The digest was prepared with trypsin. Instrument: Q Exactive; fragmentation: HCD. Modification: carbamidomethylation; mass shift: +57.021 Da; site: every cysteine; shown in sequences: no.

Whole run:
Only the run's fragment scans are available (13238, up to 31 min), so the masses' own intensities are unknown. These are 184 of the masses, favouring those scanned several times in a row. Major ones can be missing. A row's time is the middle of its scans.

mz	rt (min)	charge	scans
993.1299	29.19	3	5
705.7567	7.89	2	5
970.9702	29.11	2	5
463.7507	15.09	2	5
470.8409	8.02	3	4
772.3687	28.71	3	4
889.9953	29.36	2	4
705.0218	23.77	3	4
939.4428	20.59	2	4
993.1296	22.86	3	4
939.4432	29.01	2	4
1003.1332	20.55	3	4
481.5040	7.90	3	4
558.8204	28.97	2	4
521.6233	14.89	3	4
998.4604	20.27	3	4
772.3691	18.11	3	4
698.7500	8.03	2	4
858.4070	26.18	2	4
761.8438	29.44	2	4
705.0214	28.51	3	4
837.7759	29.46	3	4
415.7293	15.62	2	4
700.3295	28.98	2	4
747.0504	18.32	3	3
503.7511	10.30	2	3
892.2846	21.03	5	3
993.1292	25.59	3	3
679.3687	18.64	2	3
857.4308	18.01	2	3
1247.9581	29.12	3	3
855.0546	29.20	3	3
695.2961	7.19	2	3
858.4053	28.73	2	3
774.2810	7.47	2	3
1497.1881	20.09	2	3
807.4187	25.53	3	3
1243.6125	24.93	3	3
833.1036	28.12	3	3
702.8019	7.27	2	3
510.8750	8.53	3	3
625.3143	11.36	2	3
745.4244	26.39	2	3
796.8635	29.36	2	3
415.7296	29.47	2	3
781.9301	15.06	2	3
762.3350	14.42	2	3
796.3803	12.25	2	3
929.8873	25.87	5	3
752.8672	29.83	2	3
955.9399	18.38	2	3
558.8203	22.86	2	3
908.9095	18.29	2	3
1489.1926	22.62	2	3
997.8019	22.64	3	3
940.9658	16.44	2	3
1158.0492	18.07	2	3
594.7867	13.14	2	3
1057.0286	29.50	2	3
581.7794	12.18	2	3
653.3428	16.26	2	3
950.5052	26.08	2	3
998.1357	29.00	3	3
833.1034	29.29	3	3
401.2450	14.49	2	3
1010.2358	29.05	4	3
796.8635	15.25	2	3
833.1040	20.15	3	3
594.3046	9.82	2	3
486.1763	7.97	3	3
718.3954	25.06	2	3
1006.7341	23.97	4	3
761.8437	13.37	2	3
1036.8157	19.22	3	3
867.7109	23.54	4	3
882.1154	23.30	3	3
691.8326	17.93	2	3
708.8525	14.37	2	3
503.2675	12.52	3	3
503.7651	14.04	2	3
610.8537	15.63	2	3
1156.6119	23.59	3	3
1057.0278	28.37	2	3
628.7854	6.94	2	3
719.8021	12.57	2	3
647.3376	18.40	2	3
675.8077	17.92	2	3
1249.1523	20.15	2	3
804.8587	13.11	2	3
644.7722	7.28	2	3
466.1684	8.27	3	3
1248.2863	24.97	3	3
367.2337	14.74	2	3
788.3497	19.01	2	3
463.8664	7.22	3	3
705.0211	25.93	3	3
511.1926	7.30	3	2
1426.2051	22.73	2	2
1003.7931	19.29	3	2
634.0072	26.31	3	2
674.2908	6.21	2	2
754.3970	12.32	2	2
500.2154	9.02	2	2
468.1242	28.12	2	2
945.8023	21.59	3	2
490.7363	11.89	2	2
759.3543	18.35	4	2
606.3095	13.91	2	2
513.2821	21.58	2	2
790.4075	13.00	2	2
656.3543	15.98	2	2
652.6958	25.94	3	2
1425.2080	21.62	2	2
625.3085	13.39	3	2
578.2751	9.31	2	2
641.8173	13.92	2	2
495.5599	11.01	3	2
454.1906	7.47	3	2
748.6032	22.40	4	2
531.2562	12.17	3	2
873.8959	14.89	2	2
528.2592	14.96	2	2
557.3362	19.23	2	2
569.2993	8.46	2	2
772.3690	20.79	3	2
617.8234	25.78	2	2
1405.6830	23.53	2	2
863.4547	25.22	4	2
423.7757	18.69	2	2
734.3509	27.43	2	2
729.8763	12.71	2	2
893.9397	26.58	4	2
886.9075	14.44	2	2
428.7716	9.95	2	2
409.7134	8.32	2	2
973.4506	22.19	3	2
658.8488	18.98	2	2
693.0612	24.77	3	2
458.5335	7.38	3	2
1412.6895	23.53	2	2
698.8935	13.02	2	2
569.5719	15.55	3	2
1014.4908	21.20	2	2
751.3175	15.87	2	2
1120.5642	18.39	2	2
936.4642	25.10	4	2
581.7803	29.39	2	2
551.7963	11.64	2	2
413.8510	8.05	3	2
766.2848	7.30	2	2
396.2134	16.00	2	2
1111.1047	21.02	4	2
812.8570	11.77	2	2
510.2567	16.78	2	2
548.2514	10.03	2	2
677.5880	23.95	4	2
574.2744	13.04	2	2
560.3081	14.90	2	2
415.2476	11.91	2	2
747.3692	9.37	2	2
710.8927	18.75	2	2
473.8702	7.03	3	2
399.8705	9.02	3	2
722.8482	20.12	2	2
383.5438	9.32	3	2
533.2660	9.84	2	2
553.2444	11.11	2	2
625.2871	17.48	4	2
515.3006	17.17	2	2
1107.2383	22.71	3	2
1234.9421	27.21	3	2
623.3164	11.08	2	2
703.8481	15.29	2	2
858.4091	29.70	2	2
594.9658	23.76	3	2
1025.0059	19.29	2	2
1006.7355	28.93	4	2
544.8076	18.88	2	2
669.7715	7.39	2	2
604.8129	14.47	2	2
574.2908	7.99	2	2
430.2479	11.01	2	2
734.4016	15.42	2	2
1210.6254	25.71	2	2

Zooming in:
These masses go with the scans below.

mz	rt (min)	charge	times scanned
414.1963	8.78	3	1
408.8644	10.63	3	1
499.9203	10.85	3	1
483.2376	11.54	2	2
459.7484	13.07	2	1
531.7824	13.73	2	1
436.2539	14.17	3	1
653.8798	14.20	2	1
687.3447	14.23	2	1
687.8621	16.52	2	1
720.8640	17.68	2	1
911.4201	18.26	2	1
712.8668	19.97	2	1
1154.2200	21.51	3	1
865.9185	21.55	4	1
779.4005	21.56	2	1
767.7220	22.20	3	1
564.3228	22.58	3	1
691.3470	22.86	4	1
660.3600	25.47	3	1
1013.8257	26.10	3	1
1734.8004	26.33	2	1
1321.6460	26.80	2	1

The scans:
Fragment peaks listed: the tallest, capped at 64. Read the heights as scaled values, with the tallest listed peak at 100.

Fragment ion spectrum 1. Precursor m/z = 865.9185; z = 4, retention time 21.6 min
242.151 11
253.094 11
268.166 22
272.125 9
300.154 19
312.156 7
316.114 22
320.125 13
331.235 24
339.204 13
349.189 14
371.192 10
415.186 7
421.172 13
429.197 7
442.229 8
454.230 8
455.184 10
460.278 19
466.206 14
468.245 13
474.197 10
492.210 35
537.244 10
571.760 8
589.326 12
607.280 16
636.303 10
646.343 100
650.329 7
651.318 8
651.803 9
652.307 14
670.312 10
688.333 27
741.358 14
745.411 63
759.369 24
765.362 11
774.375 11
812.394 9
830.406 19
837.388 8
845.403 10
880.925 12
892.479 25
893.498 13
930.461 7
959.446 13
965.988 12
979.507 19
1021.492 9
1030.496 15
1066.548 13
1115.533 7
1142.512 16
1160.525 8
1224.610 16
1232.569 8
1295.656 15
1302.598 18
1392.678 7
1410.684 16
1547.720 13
Putative peptide: ATGFDPVAAEGGSAAVEAVAAAHDAGTSSFVGEELAK
Estimated confidence: 99%
Assignments: {"internal VAA": 242.15, "internal HD": 253.09, "internal PVA": 268.17, "internal AAE": 272.13, "internal AVE": 300.15, "internal DPV": 312.16, "internal GEE": 316.11, "internal GFD": 320.13, "y3": 331.24, "internal PVAA": 339.20, "internal VAAE": 371.19, "internal VGEE": 415.19, "internal TGFD": 421.17, "internal GEEL": 429.20, "y4": 460.28, "internal PVAAE": 468.25, "b5-H2O": 474.20, "b5": 492.21, "y5": 589.33, "y6": 646.34, "b7-H2O": 670.31, "b7": 688.33, "b8-H2O": 741.36, "y7": 745.41, "b8": 759.37, "y15-H2O++": 765.36, "y15++": 774.38, "b9-H2O": 812.39, "b9": 830.41, "y17++": 845.40, "y18++": 880.93, "y8": 892.48, "y19++": 930.46, "b10": 959.45, "y20++": 965.99, "y9": 979.51, "y21-H2O++": 1021.49, "y21++": 1030.50, "y10": 1066.55, "b13-H2O": 1142.51, "b13": 1160.53, "y12": 1224.61, "b28-H2O++": 1232.57, "y13": 1295.66, "b15": 1302.60, "y14-H2O": 1392.68, "y14": 1410.68, "y15": 1547.72}

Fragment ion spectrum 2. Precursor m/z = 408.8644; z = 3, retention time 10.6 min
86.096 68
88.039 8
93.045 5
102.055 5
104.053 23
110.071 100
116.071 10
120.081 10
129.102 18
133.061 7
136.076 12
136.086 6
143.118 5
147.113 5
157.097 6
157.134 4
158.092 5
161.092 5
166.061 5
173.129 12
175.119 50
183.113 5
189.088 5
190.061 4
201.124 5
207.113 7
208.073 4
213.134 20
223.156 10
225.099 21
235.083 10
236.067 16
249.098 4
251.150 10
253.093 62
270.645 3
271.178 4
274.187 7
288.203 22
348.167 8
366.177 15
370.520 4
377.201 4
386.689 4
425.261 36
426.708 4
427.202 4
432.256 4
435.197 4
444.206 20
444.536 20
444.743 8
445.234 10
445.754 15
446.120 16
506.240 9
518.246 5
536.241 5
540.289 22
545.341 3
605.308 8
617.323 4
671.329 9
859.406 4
Putative peptide: DHLSTMDHLR
Estimated confidence: 99%
Assignments: {"L/I immonium": 86.10, "a1": 88.04, "M immonium": 104.05, "H immonium": 110.07, "y1-NH3": 158.09, "internal ST-CO": 161.09, "internal LS-CO": 173.13, "y1": 175.12, "internal LS-H2O": 183.11, "internal ST": 189.09, "internal LS": 201.12, "y3++": 213.13, "internal HL-CO": 223.16, "a2": 225.10, "b2-H2O": 235.08, "internal HL": 251.15, "b2": 253.09, "y4++": 270.65, "y2-NH3": 271.18, "y2": 288.20, "b3-H2O": 348.17, "b3": 366.18, "y9+++": 370.52, "y6++": 386.69, "y3": 425.26, "b4-H2O": 435.20, "b5-H2O": 536.24, "y4": 540.29, "y5": 671.33, "y7": 859.41}

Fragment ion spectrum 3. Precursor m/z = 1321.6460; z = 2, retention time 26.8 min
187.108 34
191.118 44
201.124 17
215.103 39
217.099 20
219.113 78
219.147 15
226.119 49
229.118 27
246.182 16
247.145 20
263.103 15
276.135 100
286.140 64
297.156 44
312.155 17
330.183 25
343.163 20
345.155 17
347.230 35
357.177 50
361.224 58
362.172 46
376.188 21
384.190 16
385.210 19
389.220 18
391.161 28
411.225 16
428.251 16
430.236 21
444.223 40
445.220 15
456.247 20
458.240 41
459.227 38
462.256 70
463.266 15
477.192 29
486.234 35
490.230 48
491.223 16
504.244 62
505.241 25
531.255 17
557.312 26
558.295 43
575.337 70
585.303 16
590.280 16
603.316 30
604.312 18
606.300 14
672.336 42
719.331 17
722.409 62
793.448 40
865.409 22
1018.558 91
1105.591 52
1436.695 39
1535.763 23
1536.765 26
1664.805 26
Putative peptide: FAGIDVFDIEVDSESPQAFIDTVK
Estimated confidence: 99%
Assignments: {"internal DV-CO": 187.11, "a2": 191.12, "internal TV": 201.12, "internal DV": 215.10, "b2": 219.11, "internal PQ": 226.12, "internal ID": 229.12, "y2": 246.18, "internal VF": 247.15, "internal FD": 263.10, "b3": 276.14, "internal GID": 286.14, "internal PQA": 297.16, "y3": 347.23, "internal AGID": 357.18, "a4": 361.22, "internal DVF": 362.17, "internal FDI": 376.19, "internal SPQA": 384.19, "internal GIDV": 385.21, "b4": 389.22, "internal PQAF": 444.22, "y4": 462.26, "b5-H2O": 486.23, "b5": 504.24, "internal PQAFI": 557.31, "y5": 575.34, "b6-H2O": 585.30, "b6": 603.32, "internal PQAFID": 672.34, "y6": 722.41, "y7": 793.45, "b8": 865.41, "y9": 1018.56, "y10": 1105.59, "y13": 1436.70, "y14": 1535.76, "y14 M+1": 1536.77, "y15": 1664.81}

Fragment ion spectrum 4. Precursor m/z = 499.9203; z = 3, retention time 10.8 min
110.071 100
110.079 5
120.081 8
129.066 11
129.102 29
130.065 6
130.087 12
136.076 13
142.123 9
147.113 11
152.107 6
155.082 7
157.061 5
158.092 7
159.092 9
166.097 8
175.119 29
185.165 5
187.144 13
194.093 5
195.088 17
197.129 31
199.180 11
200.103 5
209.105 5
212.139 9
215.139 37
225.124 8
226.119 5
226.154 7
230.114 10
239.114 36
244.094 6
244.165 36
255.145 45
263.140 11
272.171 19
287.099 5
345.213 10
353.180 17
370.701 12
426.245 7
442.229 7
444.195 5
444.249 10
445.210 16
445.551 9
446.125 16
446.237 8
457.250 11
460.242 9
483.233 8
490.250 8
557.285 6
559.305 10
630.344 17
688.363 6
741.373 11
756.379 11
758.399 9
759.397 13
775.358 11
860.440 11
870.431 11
Putative peptide: LTGNDQIAQMHAAK
Estimated confidence: 90%
Assignments: {"H immonium": 110.07, "y1-H2O": 129.10, "y1-NH3": 130.09, "y1": 147.11, "a2": 187.14, "b2-H2O": 197.13, "b2": 215.14, "a3": 244.17, "internal GND": 287.10, "y4": 426.25, "y5": 557.29, "y7": 756.38}

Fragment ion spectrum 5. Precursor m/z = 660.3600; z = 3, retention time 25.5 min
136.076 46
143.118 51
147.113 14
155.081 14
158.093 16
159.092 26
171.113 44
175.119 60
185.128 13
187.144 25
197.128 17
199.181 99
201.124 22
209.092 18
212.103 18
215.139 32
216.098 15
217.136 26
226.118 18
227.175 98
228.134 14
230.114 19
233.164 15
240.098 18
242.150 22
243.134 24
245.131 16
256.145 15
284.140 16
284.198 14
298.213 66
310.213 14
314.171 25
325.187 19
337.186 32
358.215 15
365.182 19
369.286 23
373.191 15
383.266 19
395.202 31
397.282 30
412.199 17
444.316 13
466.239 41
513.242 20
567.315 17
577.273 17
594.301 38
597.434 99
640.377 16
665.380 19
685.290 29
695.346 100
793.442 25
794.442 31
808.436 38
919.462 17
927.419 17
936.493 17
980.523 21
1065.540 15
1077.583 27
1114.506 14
Putative peptide: LLMLQTTIEQLTQAGYR
Estimated confidence: 99%
Assignments: {"Y immonium": 136.08, "y1-NH3": 158.09, "y1": 175.12, "a2": 199.18, "b2": 227.18, "b3": 358.22, "internal MLQ": 373.19, "y3": 395.20, "y4": 466.24, "y5-NH3": 577.27, "y5": 594.30, "y6": 695.35, "y7": 808.44, "y8-NH3": 919.46, "y8": 936.49, "y9": 1065.54}

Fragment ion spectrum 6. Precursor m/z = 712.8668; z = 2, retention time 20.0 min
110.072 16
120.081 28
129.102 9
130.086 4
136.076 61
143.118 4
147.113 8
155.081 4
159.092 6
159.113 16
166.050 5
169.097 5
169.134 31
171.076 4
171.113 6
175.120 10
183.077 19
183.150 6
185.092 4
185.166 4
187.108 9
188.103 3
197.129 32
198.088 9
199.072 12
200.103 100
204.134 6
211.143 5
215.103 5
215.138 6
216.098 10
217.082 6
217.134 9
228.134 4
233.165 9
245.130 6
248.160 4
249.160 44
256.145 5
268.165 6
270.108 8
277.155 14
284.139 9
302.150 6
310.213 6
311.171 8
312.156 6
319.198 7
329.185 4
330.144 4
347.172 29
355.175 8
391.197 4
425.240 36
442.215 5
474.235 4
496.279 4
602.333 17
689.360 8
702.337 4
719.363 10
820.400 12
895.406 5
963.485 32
Putative peptide: YLNTIMSPWATK
Estimated confidence: 99%
Assignments: {"y1-H2O": 129.10, "y1-NH3": 130.09, "Y immonium": 136.08, "y1": 147.11, "W immonium": 159.09, "y2": 248.16, "a2": 249.16, "b2": 277.16, "y3": 319.20, "internal PWA": 355.18, "b3": 391.20, "b4-H2O": 474.24, "y5": 602.33, "y6": 689.36, "y7": 820.40}

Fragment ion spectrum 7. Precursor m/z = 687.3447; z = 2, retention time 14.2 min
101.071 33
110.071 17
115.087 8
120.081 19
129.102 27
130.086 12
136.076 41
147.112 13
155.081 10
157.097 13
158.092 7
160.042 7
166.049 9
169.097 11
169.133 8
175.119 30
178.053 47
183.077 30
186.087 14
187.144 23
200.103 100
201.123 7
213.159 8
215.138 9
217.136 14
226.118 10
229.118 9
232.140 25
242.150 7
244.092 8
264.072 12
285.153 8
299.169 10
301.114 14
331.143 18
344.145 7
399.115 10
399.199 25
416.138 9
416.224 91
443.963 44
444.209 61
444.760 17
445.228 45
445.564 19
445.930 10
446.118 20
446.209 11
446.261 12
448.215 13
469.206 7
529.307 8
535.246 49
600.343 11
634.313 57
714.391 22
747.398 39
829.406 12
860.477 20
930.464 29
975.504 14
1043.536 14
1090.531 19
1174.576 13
Putative peptide: AQMLTDNAIPGSR
Estimated confidence: 99%
Assignments: {"Q immonium": 101.07, "y1-NH3": 158.09, "y1": 175.12, "b2-NH3": 183.08, "b2": 200.10, "internal NAI": 299.17, "internal DNA": 301.11, "b3": 331.14, "y4-NH3": 399.20, "y4": 416.22, "internal LTDN": 444.21, "y5": 529.31, "y6": 600.34, "y7": 714.39, "y8": 829.41, "y9": 930.46, "y10": 1043.54, "y11": 1174.58}

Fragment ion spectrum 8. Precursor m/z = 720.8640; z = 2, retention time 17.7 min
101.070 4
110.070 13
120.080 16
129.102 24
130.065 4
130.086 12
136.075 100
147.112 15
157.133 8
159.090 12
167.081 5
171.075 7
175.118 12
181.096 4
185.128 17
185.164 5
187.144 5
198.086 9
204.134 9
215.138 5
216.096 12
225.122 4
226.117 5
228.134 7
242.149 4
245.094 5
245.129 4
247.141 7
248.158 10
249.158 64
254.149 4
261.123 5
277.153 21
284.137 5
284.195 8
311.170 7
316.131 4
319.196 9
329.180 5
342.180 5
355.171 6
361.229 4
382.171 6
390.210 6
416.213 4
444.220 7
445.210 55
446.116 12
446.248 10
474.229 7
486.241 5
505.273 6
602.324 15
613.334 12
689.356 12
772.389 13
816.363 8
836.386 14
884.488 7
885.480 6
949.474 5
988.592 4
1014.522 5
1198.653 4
Relative to scan 6, the neutral mass is about 15.99 Da heavier. Recurring here: that scan's b2, y1, y2, y3, y5 and y6. Moved by the same mass: that scan's y7 to 836.39.
Putative peptide: YLNTIM(+15.99)SPWATK
Estimated confidence: 99%
Assignments: {"y1-H2O": 129.10, "y1-NH3": 130.09, "Y immonium": 136.08, "y1": 147.11, "W immonium": 159.09, "internal TI-CO": 187.14, "internal NT-H2O": 198.09, "internal TI": 215.14, "internal NT": 216.10, "internal LN": 228.13, "y2": 248.16, "a2": 249.16, "internal IM(+15.99)": 261.12, "b2": 277.15, "internal PW": 284.14, "internal LNT-H2O": 311.17, "y3": 319.20, "internal LNT": 329.18, "internal PWA": 355.17, "internal IM(+15.99)SP": 445.21, "b4-H2O": 474.23, "y4": 505.27, "y5": 602.32, "y6": 689.36, "y7-CH4SO": 772.39, "y7": 836.39, "y8-CH4SO": 885.48, "y8": 949.47}

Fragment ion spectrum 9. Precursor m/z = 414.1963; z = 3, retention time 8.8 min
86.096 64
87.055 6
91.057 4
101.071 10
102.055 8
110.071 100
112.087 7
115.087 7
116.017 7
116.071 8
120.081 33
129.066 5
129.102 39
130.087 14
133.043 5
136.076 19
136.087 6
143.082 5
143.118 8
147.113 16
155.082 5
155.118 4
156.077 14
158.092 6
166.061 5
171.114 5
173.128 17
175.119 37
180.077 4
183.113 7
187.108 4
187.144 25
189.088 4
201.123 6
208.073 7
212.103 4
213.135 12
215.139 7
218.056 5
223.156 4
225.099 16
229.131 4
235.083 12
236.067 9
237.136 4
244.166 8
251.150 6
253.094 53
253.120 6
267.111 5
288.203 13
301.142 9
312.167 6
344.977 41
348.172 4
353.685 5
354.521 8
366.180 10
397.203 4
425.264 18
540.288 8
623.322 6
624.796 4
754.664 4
Against scan 2, the neutral mass is about 16.00 Da heavier. Shared peaks include that scan's b2, b3, y1, y2, y3, y3++ and y4.
Putative peptide: DHLSTM(+15.99)DHLR
Estimated confidence: 99%
Assignments: {"L/I immonium": 86.10, "H immonium": 110.07, "R-NH3 immonium": 112.09, "y1-NH3": 158.09, "internal LS-CO": 173.13, "y1": 175.12, "internal LS-H2O": 183.11, "internal ST": 189.09, "internal LS": 201.12, "y3++": 213.14, "internal HL-CO": 223.16, "a2": 225.10, "b2-H2O": 235.08, "internal HL": 251.15, "b2": 253.09, "y2": 288.20, "b3-H2O": 348.17, "b3": 366.18, "y3": 425.26, "y4": 540.29}

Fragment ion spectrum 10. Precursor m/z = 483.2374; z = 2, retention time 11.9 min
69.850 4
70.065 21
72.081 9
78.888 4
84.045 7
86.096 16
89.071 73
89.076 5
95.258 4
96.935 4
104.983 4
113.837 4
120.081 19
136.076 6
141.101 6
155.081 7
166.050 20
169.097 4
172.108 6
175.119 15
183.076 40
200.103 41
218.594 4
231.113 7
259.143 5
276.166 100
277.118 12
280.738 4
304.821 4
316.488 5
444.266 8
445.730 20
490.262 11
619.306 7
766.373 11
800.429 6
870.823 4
Putative peptide: AQFEVDTR
Estimated confidence: 99%
Assignments: {"V immonium": 72.08, "E-H2O immonium": 84.05, "F immonium": 120.08, "a2": 172.11, "y1": 175.12, "b2-NH3": 183.08, "b2": 200.10, "y2-NH3": 259.14, "y2": 276.17, "internal FE": 277.12, "y4": 490.26, "y5": 619.31, "y6": 766.37}

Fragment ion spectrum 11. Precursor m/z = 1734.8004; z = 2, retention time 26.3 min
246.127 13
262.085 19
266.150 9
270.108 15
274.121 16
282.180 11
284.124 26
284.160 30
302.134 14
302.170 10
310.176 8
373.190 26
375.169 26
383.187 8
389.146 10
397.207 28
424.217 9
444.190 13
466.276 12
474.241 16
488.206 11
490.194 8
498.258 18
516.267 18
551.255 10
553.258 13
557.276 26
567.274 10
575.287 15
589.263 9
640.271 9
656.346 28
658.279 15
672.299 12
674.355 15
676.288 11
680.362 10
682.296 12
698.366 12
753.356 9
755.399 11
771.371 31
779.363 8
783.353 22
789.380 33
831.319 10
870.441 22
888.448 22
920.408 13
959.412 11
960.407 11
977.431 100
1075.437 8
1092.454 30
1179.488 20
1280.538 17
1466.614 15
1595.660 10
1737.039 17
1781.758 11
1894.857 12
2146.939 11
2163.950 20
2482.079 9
Putative peptide: DVSLTCLVVGFNPGDISVEWTSN(+0.98)GHTEENYK
Estimated confidence: 99%
Assignments: {"internal CL-CO": 246.13, "internal TC": 262.09, "internal PGD": 270.11, "internal CL": 274.12, "b3-H2O": 284.12, "internal SLT-H2O": 284.16, "b3": 302.13, "internal SLT": 302.17, "y2": 310.18, "internal CLV": 373.19, "internal LTC": 375.17, "b4-H2O": 397.21, "y3": 424.22, "internal TCLV": 474.24, "internal WTSN(+0.98)": 490.19, "b5-H2O": 498.26, "b5": 516.27, "y4": 553.26, "b6-H2O": 658.28, "b7-H2O": 771.37, "y6": 783.35, "b7": 789.38, "b8-H2O": 870.44, "b8": 888.45, "y7": 920.41, "y8-H2O": 959.41, "y8-NH3": 960.41, "y8": 977.43, "y9-NH3": 1075.44, "y9": 1092.45, "y10": 1179.49, "y11": 1280.54, "y12": 1466.61, "y13": 1595.66, "y15": 1781.76, "y16": 1894.86, "y19": 2163.95, "y22": 2482.08}

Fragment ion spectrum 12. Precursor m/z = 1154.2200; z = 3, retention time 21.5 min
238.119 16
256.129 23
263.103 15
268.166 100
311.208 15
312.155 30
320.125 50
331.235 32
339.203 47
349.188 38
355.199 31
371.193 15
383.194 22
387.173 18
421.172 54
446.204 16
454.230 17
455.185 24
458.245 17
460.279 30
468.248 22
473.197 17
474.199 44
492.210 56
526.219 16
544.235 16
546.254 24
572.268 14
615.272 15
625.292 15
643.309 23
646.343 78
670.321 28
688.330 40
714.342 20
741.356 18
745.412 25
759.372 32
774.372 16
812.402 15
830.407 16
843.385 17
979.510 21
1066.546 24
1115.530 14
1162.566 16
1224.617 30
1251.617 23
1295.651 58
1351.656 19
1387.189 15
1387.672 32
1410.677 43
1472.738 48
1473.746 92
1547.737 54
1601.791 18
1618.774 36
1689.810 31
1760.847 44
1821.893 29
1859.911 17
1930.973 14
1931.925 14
The same neutral mass as scan 1, in a different charge state and at about the same time. The peaks in common include that scan's y7, y9, y10, y12, y13, y14, y15 and y15++.
Putative peptide: ATGFDPVAAEGGSAAVEAVAAAHDAGTSSFVGEELAK
Estimated confidence: 99%
Assignments: {"internal FD": 263.10, "internal PVA": 268.17, "internal DPV": 312.16, "internal GFD": 320.13, "y3": 331.24, "internal PVAA": 339.20, "internal VAAE": 371.19, "internal DPVA": 383.19, "internal TGFD": 421.17, "y4": 460.28, "internal PVAAE": 468.25, "b5-H2O": 474.20, "b5": 492.21, "y6": 646.34, "b7-H2O": 670.32, "b7": 688.33, "b8-H2O": 741.36, "y7": 745.41, "b8": 759.37, "y15++": 774.37, "b9-H2O": 812.40, "b9": 830.41, "y9": 979.51, "y10": 1066.55, "y12": 1224.62, "y27++": 1251.62, "y13": 1295.65, "y29++": 1351.66, "y14": 1410.68, "y15": 1547.74, "y16": 1618.77, "y17": 1689.81, "y18": 1760.85, "y19": 1859.91, "y20": 1930.97}

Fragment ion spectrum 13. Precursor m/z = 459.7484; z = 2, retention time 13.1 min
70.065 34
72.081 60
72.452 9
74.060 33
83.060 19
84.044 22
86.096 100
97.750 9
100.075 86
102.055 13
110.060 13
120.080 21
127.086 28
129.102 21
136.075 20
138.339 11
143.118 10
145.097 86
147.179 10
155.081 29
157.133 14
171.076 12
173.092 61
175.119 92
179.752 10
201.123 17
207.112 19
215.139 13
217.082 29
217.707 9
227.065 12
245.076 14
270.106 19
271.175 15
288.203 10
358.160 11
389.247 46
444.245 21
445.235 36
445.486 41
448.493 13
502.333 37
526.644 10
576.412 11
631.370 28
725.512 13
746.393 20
Putative peptide: ATDELTLR
Estimated confidence: 99%
Assignments: {"T immonium": 74.06, "E-H2O immonium": 84.04, "L/I immonium": 86.10, "E immonium": 102.06, "a2": 145.10, "b2-H2O": 155.08, "b2": 173.09, "y1": 175.12, "internal LT": 215.14, "internal TD": 217.08, "internal DE-H2O": 227.07, "internal DE": 245.08, "b3-H2O": 270.11, "y2-NH3": 271.18, "y2": 288.20, "internal DEL": 358.16, "y3": 389.25, "y4": 502.33, "y5": 631.37, "y6": 746.39}

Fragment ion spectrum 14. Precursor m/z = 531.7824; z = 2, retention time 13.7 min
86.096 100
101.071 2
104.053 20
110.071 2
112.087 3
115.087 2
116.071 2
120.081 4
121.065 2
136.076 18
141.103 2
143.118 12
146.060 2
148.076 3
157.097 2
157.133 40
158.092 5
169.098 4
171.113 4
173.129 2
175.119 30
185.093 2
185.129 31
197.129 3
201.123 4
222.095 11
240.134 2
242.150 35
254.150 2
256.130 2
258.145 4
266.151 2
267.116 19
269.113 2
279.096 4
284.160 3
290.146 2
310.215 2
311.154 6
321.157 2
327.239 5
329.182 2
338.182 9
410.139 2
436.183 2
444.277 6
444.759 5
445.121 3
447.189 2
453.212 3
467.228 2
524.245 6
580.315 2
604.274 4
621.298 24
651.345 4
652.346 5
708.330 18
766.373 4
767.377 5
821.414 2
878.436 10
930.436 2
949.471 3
Putative peptide: LAGLSPAYDR
Estimated confidence: 99%
Assignments: {"L/I immonium": 86.10, "R-NH3 immonium": 112.09, "Y immonium": 136.08, "internal PA-CO": 141.10, "internal GL-CO": 143.12, "internal SP-CO": 157.10, "a2": 157.13, "y1-NH3": 158.09, "internal PA": 169.10, "internal GL": 171.11, "internal LS-CO": 173.13, "y1": 175.12, "internal SP": 185.09, "b2": 185.13, "internal LS": 201.12, "internal GLS-H2O": 240.13, "b3": 242.15, "internal SPA": 256.13, "internal GLS": 258.15, "internal YD": 279.10, "y2": 290.15, "y5++": 311.15, "internal AGLS": 329.18, "y3-NH3": 436.18, "internal PAYD": 447.19, "y3": 453.21, "y4": 524.25, "y5-NH3": 604.27, "y5": 621.30, "y6": 708.33, "y7": 821.41, "y8": 878.44, "y9": 949.47}

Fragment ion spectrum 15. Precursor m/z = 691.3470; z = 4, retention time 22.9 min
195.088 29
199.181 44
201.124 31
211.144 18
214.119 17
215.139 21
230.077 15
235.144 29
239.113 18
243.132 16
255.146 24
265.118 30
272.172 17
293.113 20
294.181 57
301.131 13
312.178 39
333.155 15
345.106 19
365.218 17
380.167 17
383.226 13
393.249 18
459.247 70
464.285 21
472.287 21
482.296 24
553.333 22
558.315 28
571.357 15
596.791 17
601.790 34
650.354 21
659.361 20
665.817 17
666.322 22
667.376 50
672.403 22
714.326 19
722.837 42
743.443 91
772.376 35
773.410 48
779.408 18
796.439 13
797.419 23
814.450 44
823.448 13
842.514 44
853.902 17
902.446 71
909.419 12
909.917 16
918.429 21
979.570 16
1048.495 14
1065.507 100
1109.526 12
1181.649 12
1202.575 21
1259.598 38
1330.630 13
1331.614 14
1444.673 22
Putative peptide: none found

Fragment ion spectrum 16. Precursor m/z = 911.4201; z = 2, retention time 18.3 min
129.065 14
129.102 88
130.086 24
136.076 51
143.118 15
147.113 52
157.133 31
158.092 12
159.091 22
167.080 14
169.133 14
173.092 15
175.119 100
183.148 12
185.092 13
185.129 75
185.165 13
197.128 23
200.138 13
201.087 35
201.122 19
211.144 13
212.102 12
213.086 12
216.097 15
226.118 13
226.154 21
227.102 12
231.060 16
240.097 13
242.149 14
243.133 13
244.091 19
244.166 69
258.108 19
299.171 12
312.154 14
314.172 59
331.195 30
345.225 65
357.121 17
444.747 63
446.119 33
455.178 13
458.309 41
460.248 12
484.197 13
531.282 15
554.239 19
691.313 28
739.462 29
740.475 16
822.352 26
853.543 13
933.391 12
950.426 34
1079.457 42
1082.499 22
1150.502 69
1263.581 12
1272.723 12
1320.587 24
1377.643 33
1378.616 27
Putative peptide: not identified

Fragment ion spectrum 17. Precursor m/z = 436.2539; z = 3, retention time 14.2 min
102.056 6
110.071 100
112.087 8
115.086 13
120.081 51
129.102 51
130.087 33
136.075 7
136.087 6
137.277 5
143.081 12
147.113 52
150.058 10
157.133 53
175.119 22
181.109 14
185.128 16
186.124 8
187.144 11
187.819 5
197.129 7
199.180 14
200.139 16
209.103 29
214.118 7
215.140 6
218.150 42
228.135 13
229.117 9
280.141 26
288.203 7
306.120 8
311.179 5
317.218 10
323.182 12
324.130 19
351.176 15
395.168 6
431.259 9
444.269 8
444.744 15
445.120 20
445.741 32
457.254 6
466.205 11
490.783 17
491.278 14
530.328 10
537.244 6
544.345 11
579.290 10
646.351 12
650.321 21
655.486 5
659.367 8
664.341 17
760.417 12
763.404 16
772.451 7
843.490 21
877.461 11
Putative peptide: LAAAHADILNVAK
Estimated confidence: 99%
Assignments: {"H immonium": 110.07, "y1-H2O": 129.10, "y1-NH3": 130.09, "y1": 147.11, "a2": 157.13, "b2": 185.13, "y2-H2O": 200.14, "internal AAA": 214.12, "y2": 218.15, "internal AAH": 280.14, "y3": 317.22, "internal HAD": 324.13, "internal AAAH": 351.18, "internal AHAD": 395.17, "y4": 431.26, "y9++": 490.78, "y5": 544.35, "b7": 650.32, "b8": 763.40, "y7": 772.45, "y8": 843.49}

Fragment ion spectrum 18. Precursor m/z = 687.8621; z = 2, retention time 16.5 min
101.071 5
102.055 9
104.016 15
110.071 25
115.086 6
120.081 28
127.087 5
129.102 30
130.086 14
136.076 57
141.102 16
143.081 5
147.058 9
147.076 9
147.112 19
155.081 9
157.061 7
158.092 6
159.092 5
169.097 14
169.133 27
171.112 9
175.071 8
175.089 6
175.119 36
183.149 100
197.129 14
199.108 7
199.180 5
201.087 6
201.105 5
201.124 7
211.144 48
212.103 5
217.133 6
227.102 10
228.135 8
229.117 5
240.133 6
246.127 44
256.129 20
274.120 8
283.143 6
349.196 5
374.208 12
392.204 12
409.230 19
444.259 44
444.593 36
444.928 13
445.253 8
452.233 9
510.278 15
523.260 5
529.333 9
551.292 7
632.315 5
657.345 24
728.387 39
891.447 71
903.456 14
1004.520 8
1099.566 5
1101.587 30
Putative peptide: no peptide assigned

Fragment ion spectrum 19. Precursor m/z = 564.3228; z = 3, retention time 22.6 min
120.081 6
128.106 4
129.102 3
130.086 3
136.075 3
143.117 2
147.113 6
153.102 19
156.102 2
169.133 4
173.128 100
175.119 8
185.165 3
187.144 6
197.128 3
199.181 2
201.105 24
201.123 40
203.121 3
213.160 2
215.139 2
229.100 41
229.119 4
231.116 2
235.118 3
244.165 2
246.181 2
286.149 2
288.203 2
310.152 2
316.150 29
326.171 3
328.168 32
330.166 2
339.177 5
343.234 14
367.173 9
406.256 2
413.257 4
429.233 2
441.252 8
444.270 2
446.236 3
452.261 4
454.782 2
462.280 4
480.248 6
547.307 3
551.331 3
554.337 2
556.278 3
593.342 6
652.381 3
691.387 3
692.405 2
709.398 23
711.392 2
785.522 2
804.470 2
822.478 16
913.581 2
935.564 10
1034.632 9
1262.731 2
Putative peptide: SLDIPMVILGTAHPVK
Estimated confidence: 99%
Assignments: {"y1-H2O": 129.10, "y1-NH3": 130.09, "y1": 147.11, "internal PV-CO": 169.13, "a2": 173.13, "internal VI-CO": 185.17, "internal PV": 197.13, "internal PM-CO": 201.11, "b2": 201.12, "internal MV-CO": 203.12, "internal VI": 213.16, "internal PM": 229.10, "internal LD": 229.12, "internal MV": 231.12, "internal HP": 235.12, "y2": 246.18, "internal TAH": 310.15, "b3": 316.15, "internal DIP": 326.17, "internal PMV": 328.17, "y3": 343.23, "internal GTAH": 367.17, "b4": 429.23, "internal IPMV": 441.25, "y4-H2O": 462.28, "y5": 551.33, "internal PMVIL": 554.34, "y6": 652.38, "y7-H2O": 691.39, "y7": 709.40, "y8-H2O": 804.47, "y8": 822.48, "y9": 935.56, "y10": 1034.63, "y12": 1262.73}

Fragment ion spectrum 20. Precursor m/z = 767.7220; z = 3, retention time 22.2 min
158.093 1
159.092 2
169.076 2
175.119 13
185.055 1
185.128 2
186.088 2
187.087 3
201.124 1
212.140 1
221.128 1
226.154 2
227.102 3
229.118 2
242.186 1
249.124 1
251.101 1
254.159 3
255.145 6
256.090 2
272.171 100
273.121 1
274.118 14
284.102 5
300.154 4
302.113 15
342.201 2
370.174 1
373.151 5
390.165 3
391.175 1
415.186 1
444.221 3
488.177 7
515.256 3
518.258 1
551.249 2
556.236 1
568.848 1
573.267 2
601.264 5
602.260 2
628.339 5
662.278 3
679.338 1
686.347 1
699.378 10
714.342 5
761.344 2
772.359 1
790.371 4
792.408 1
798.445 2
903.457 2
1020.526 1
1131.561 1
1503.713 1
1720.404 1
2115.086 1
Putative peptide: DWADLLKPEYSGQVALAGDPR
Estimated confidence: 99%
Assignments: {"y1-NH3": 158.09, "W immonium": 159.09, "y1": 175.12, "internal AL": 185.13, "internal GQ": 186.09, "internal DL-CO": 201.12, "internal KP": 226.15, "internal PE": 227.10, "internal DL": 229.12, "internal LK": 242.19, "y5-H2O++": 249.12, "internal YS": 251.10, "y2-H2O": 254.16, "y2-NH3": 255.15, "y2": 272.17, "internal SGQ": 273.12, "a2": 274.12, "b2-H2O": 284.10, "internal ADL": 300.15, "b2": 302.11, "internal DLL": 342.20, "y3-NH3": 370.17, "b3": 373.15, "internal PEY": 390.17, "y4": 444.22, "b4": 488.18, "y5": 515.26, "internal KPEY": 518.26, "a5": 573.27, "b5": 601.26, "y6": 628.34, "internal PEYSGQ": 662.28, "a6": 686.35, "y7": 699.38, "b6": 714.34, "y8": 798.45, "b13": 1503.71}

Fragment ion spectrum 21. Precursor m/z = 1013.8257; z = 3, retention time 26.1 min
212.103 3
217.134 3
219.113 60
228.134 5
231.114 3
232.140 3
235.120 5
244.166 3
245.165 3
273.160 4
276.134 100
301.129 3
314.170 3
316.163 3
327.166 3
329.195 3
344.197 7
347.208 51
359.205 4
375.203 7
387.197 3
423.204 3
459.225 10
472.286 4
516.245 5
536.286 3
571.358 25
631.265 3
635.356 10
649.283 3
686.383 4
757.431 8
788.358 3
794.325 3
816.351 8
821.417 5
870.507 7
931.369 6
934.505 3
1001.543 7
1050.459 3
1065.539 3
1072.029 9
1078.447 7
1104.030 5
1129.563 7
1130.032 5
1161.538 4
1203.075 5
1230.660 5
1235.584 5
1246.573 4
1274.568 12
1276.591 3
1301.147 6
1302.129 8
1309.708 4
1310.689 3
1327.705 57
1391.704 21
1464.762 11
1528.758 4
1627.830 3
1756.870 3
Putative peptide: FAGVPVFN(+0.98)GLTDEYHPTQMIADVLTM(+15.99)R
Estimated confidence: 98%
Assignments: {"y3++": 212.10, "b2": 219.11, "internal AGV": 228.13, "b3": 276.13, "internal PTQ": 327.17, "internal PVF": 344.20, "a4": 347.21, "y3-CH4SO": 359.21, "b4": 375.20, "y3": 423.20, "internal PVFN(+0.98)": 459.23, "y4-CH4SO": 472.29, "internal PVFN(+0.98)G": 516.25, "y4": 536.29, "y5-CH4SO": 571.36, "y5": 635.36, "y6-CH4SO": 686.38, "y7": 821.42, "y8-CH4SO": 870.51, "y8": 934.51, "y9-CH4SO": 1001.54, "y9": 1065.54, "y19-CH4SO++": 1072.03, "y19++": 1104.03, "y20++": 1161.54, "b22++": 1203.08, "y12-CH4SO": 1327.71, "y12": 1391.70, "y13-CH4SO": 1464.76, "y13": 1528.76, "y14-CH4SO": 1627.83, "y15-CH4SO": 1756.87}

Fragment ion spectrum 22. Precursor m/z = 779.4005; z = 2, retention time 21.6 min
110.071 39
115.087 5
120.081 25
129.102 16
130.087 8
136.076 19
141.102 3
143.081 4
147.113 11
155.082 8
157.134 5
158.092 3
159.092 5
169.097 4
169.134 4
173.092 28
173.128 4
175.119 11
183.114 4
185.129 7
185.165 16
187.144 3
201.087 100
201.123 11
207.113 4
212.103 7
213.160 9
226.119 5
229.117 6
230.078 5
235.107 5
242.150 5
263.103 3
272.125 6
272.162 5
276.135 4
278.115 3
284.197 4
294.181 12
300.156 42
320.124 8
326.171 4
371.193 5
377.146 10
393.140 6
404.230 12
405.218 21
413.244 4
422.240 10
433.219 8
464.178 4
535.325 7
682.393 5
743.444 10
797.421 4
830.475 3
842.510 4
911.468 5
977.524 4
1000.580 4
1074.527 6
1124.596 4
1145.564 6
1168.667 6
Putative peptide: AEVIAYNDFIQFK
Estimated confidence: 99%
Assignments: {"F immonium": 120.08, "y1-H2O": 129.10, "y1-NH3": 130.09, "Y immonium": 136.08, "y1": 147.11, "internal IA-CO": 157.13, "a2": 173.09, "internal IA": 185.13, "internal VI-CO": 185.17, "b2": 201.09, "internal EV-CO": 201.12, "internal AY-CO": 207.11, "internal VI": 213.16, "internal EV": 229.12, "internal ND": 230.08, "internal AY": 235.11, "internal IQ": 242.15, "internal DF": 263.10, "a3": 272.16, "internal QF": 276.14, "internal YN": 278.12, "internal VIA": 284.20, "y2": 294.18, "b3": 300.16, "internal NDF": 377.15, "internal YND": 393.14, "y3-H2O": 404.23, "y3-NH3": 405.22, "b4": 413.24, "y3": 422.24, "internal AYND": 464.18, "y4": 535.33, "y5": 682.39, "y6": 797.42, "y7": 911.47, "y8": 1074.53, "y9": 1145.56}

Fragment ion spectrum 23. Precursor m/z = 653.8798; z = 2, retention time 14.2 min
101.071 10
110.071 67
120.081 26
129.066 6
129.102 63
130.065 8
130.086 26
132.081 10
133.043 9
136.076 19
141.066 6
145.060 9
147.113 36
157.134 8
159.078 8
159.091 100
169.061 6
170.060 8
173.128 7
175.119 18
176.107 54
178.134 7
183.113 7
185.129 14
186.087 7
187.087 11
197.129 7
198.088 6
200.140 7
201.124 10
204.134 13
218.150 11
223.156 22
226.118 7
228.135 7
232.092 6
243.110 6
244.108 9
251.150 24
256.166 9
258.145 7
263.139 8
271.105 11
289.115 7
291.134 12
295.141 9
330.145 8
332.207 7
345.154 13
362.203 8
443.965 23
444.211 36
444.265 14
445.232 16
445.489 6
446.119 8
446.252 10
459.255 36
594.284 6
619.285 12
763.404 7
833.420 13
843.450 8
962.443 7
The same neutral mass as scan 17, at another charge and at about the same time. The peaks in common include that scan's b2, b8, y1 and y2.
Putative peptide: LAAAHADILNVAK
Estimated confidence: 90%
Assignments: {"H immonium": 110.07, "y1-H2O": 129.10, "y1-NH3": 130.09, "y1": 147.11, "a2": 157.13, "b2": 185.13, "y2-H2O": 200.14, "y2-NH3": 201.12, "y2": 218.15, "b3": 256.17, "b5-H2O": 446.25, "b8": 763.40}
Another precursor seems to contribute: TGWETLCPSQK, 2+, precursor 653.81. Ions: b2 159.08, b3 345.15, y3 362.20, y4 459.26, y5 619.29, y7 833.42

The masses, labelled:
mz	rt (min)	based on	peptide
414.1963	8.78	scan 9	DHLSTM(+15.99)DHLR
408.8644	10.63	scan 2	DHLSTMDHLR
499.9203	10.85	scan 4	LTGNDQIAQMHAAK
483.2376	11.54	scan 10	AQFEVDTR
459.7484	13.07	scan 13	ATDELTLR
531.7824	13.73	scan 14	LAGLSPAYDR
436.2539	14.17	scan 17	LAAAHADILNVAK
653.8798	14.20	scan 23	LAAAHADILNVAK
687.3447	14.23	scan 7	AQMLTDNAIPGSR
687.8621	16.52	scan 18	unassigned
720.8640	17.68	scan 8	YLNTIM(+15.99)SPWATK
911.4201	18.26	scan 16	unassigned
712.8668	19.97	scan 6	YLNTIMSPWATK
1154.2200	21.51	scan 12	ATGFDPVAAEGGSAAVEAVAAAHDAGTSSFVGEELAK
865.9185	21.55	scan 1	ATGFDPVAAEGGSAAVEAVAAAHDAGTSSFVGEELAK
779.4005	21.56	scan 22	AEVIAYNDFIQFK
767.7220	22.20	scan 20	DWADLLKPEYSGQVALAGDPR
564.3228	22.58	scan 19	SLDIPMVILGTAHPVK
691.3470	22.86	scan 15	unassigned
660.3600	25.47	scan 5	LLMLQTTIEQLTQAGYR
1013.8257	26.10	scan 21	FAGVPVFN(+0.98)GLTDEYHPTQMIADVLTM(+15.99)R
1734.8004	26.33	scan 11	DVSLTCLVVGFNPGDISVEWTSN(+0.98)GHTEENYK
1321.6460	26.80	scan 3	FAGIDVFDIEVDSESPQAFIDTVK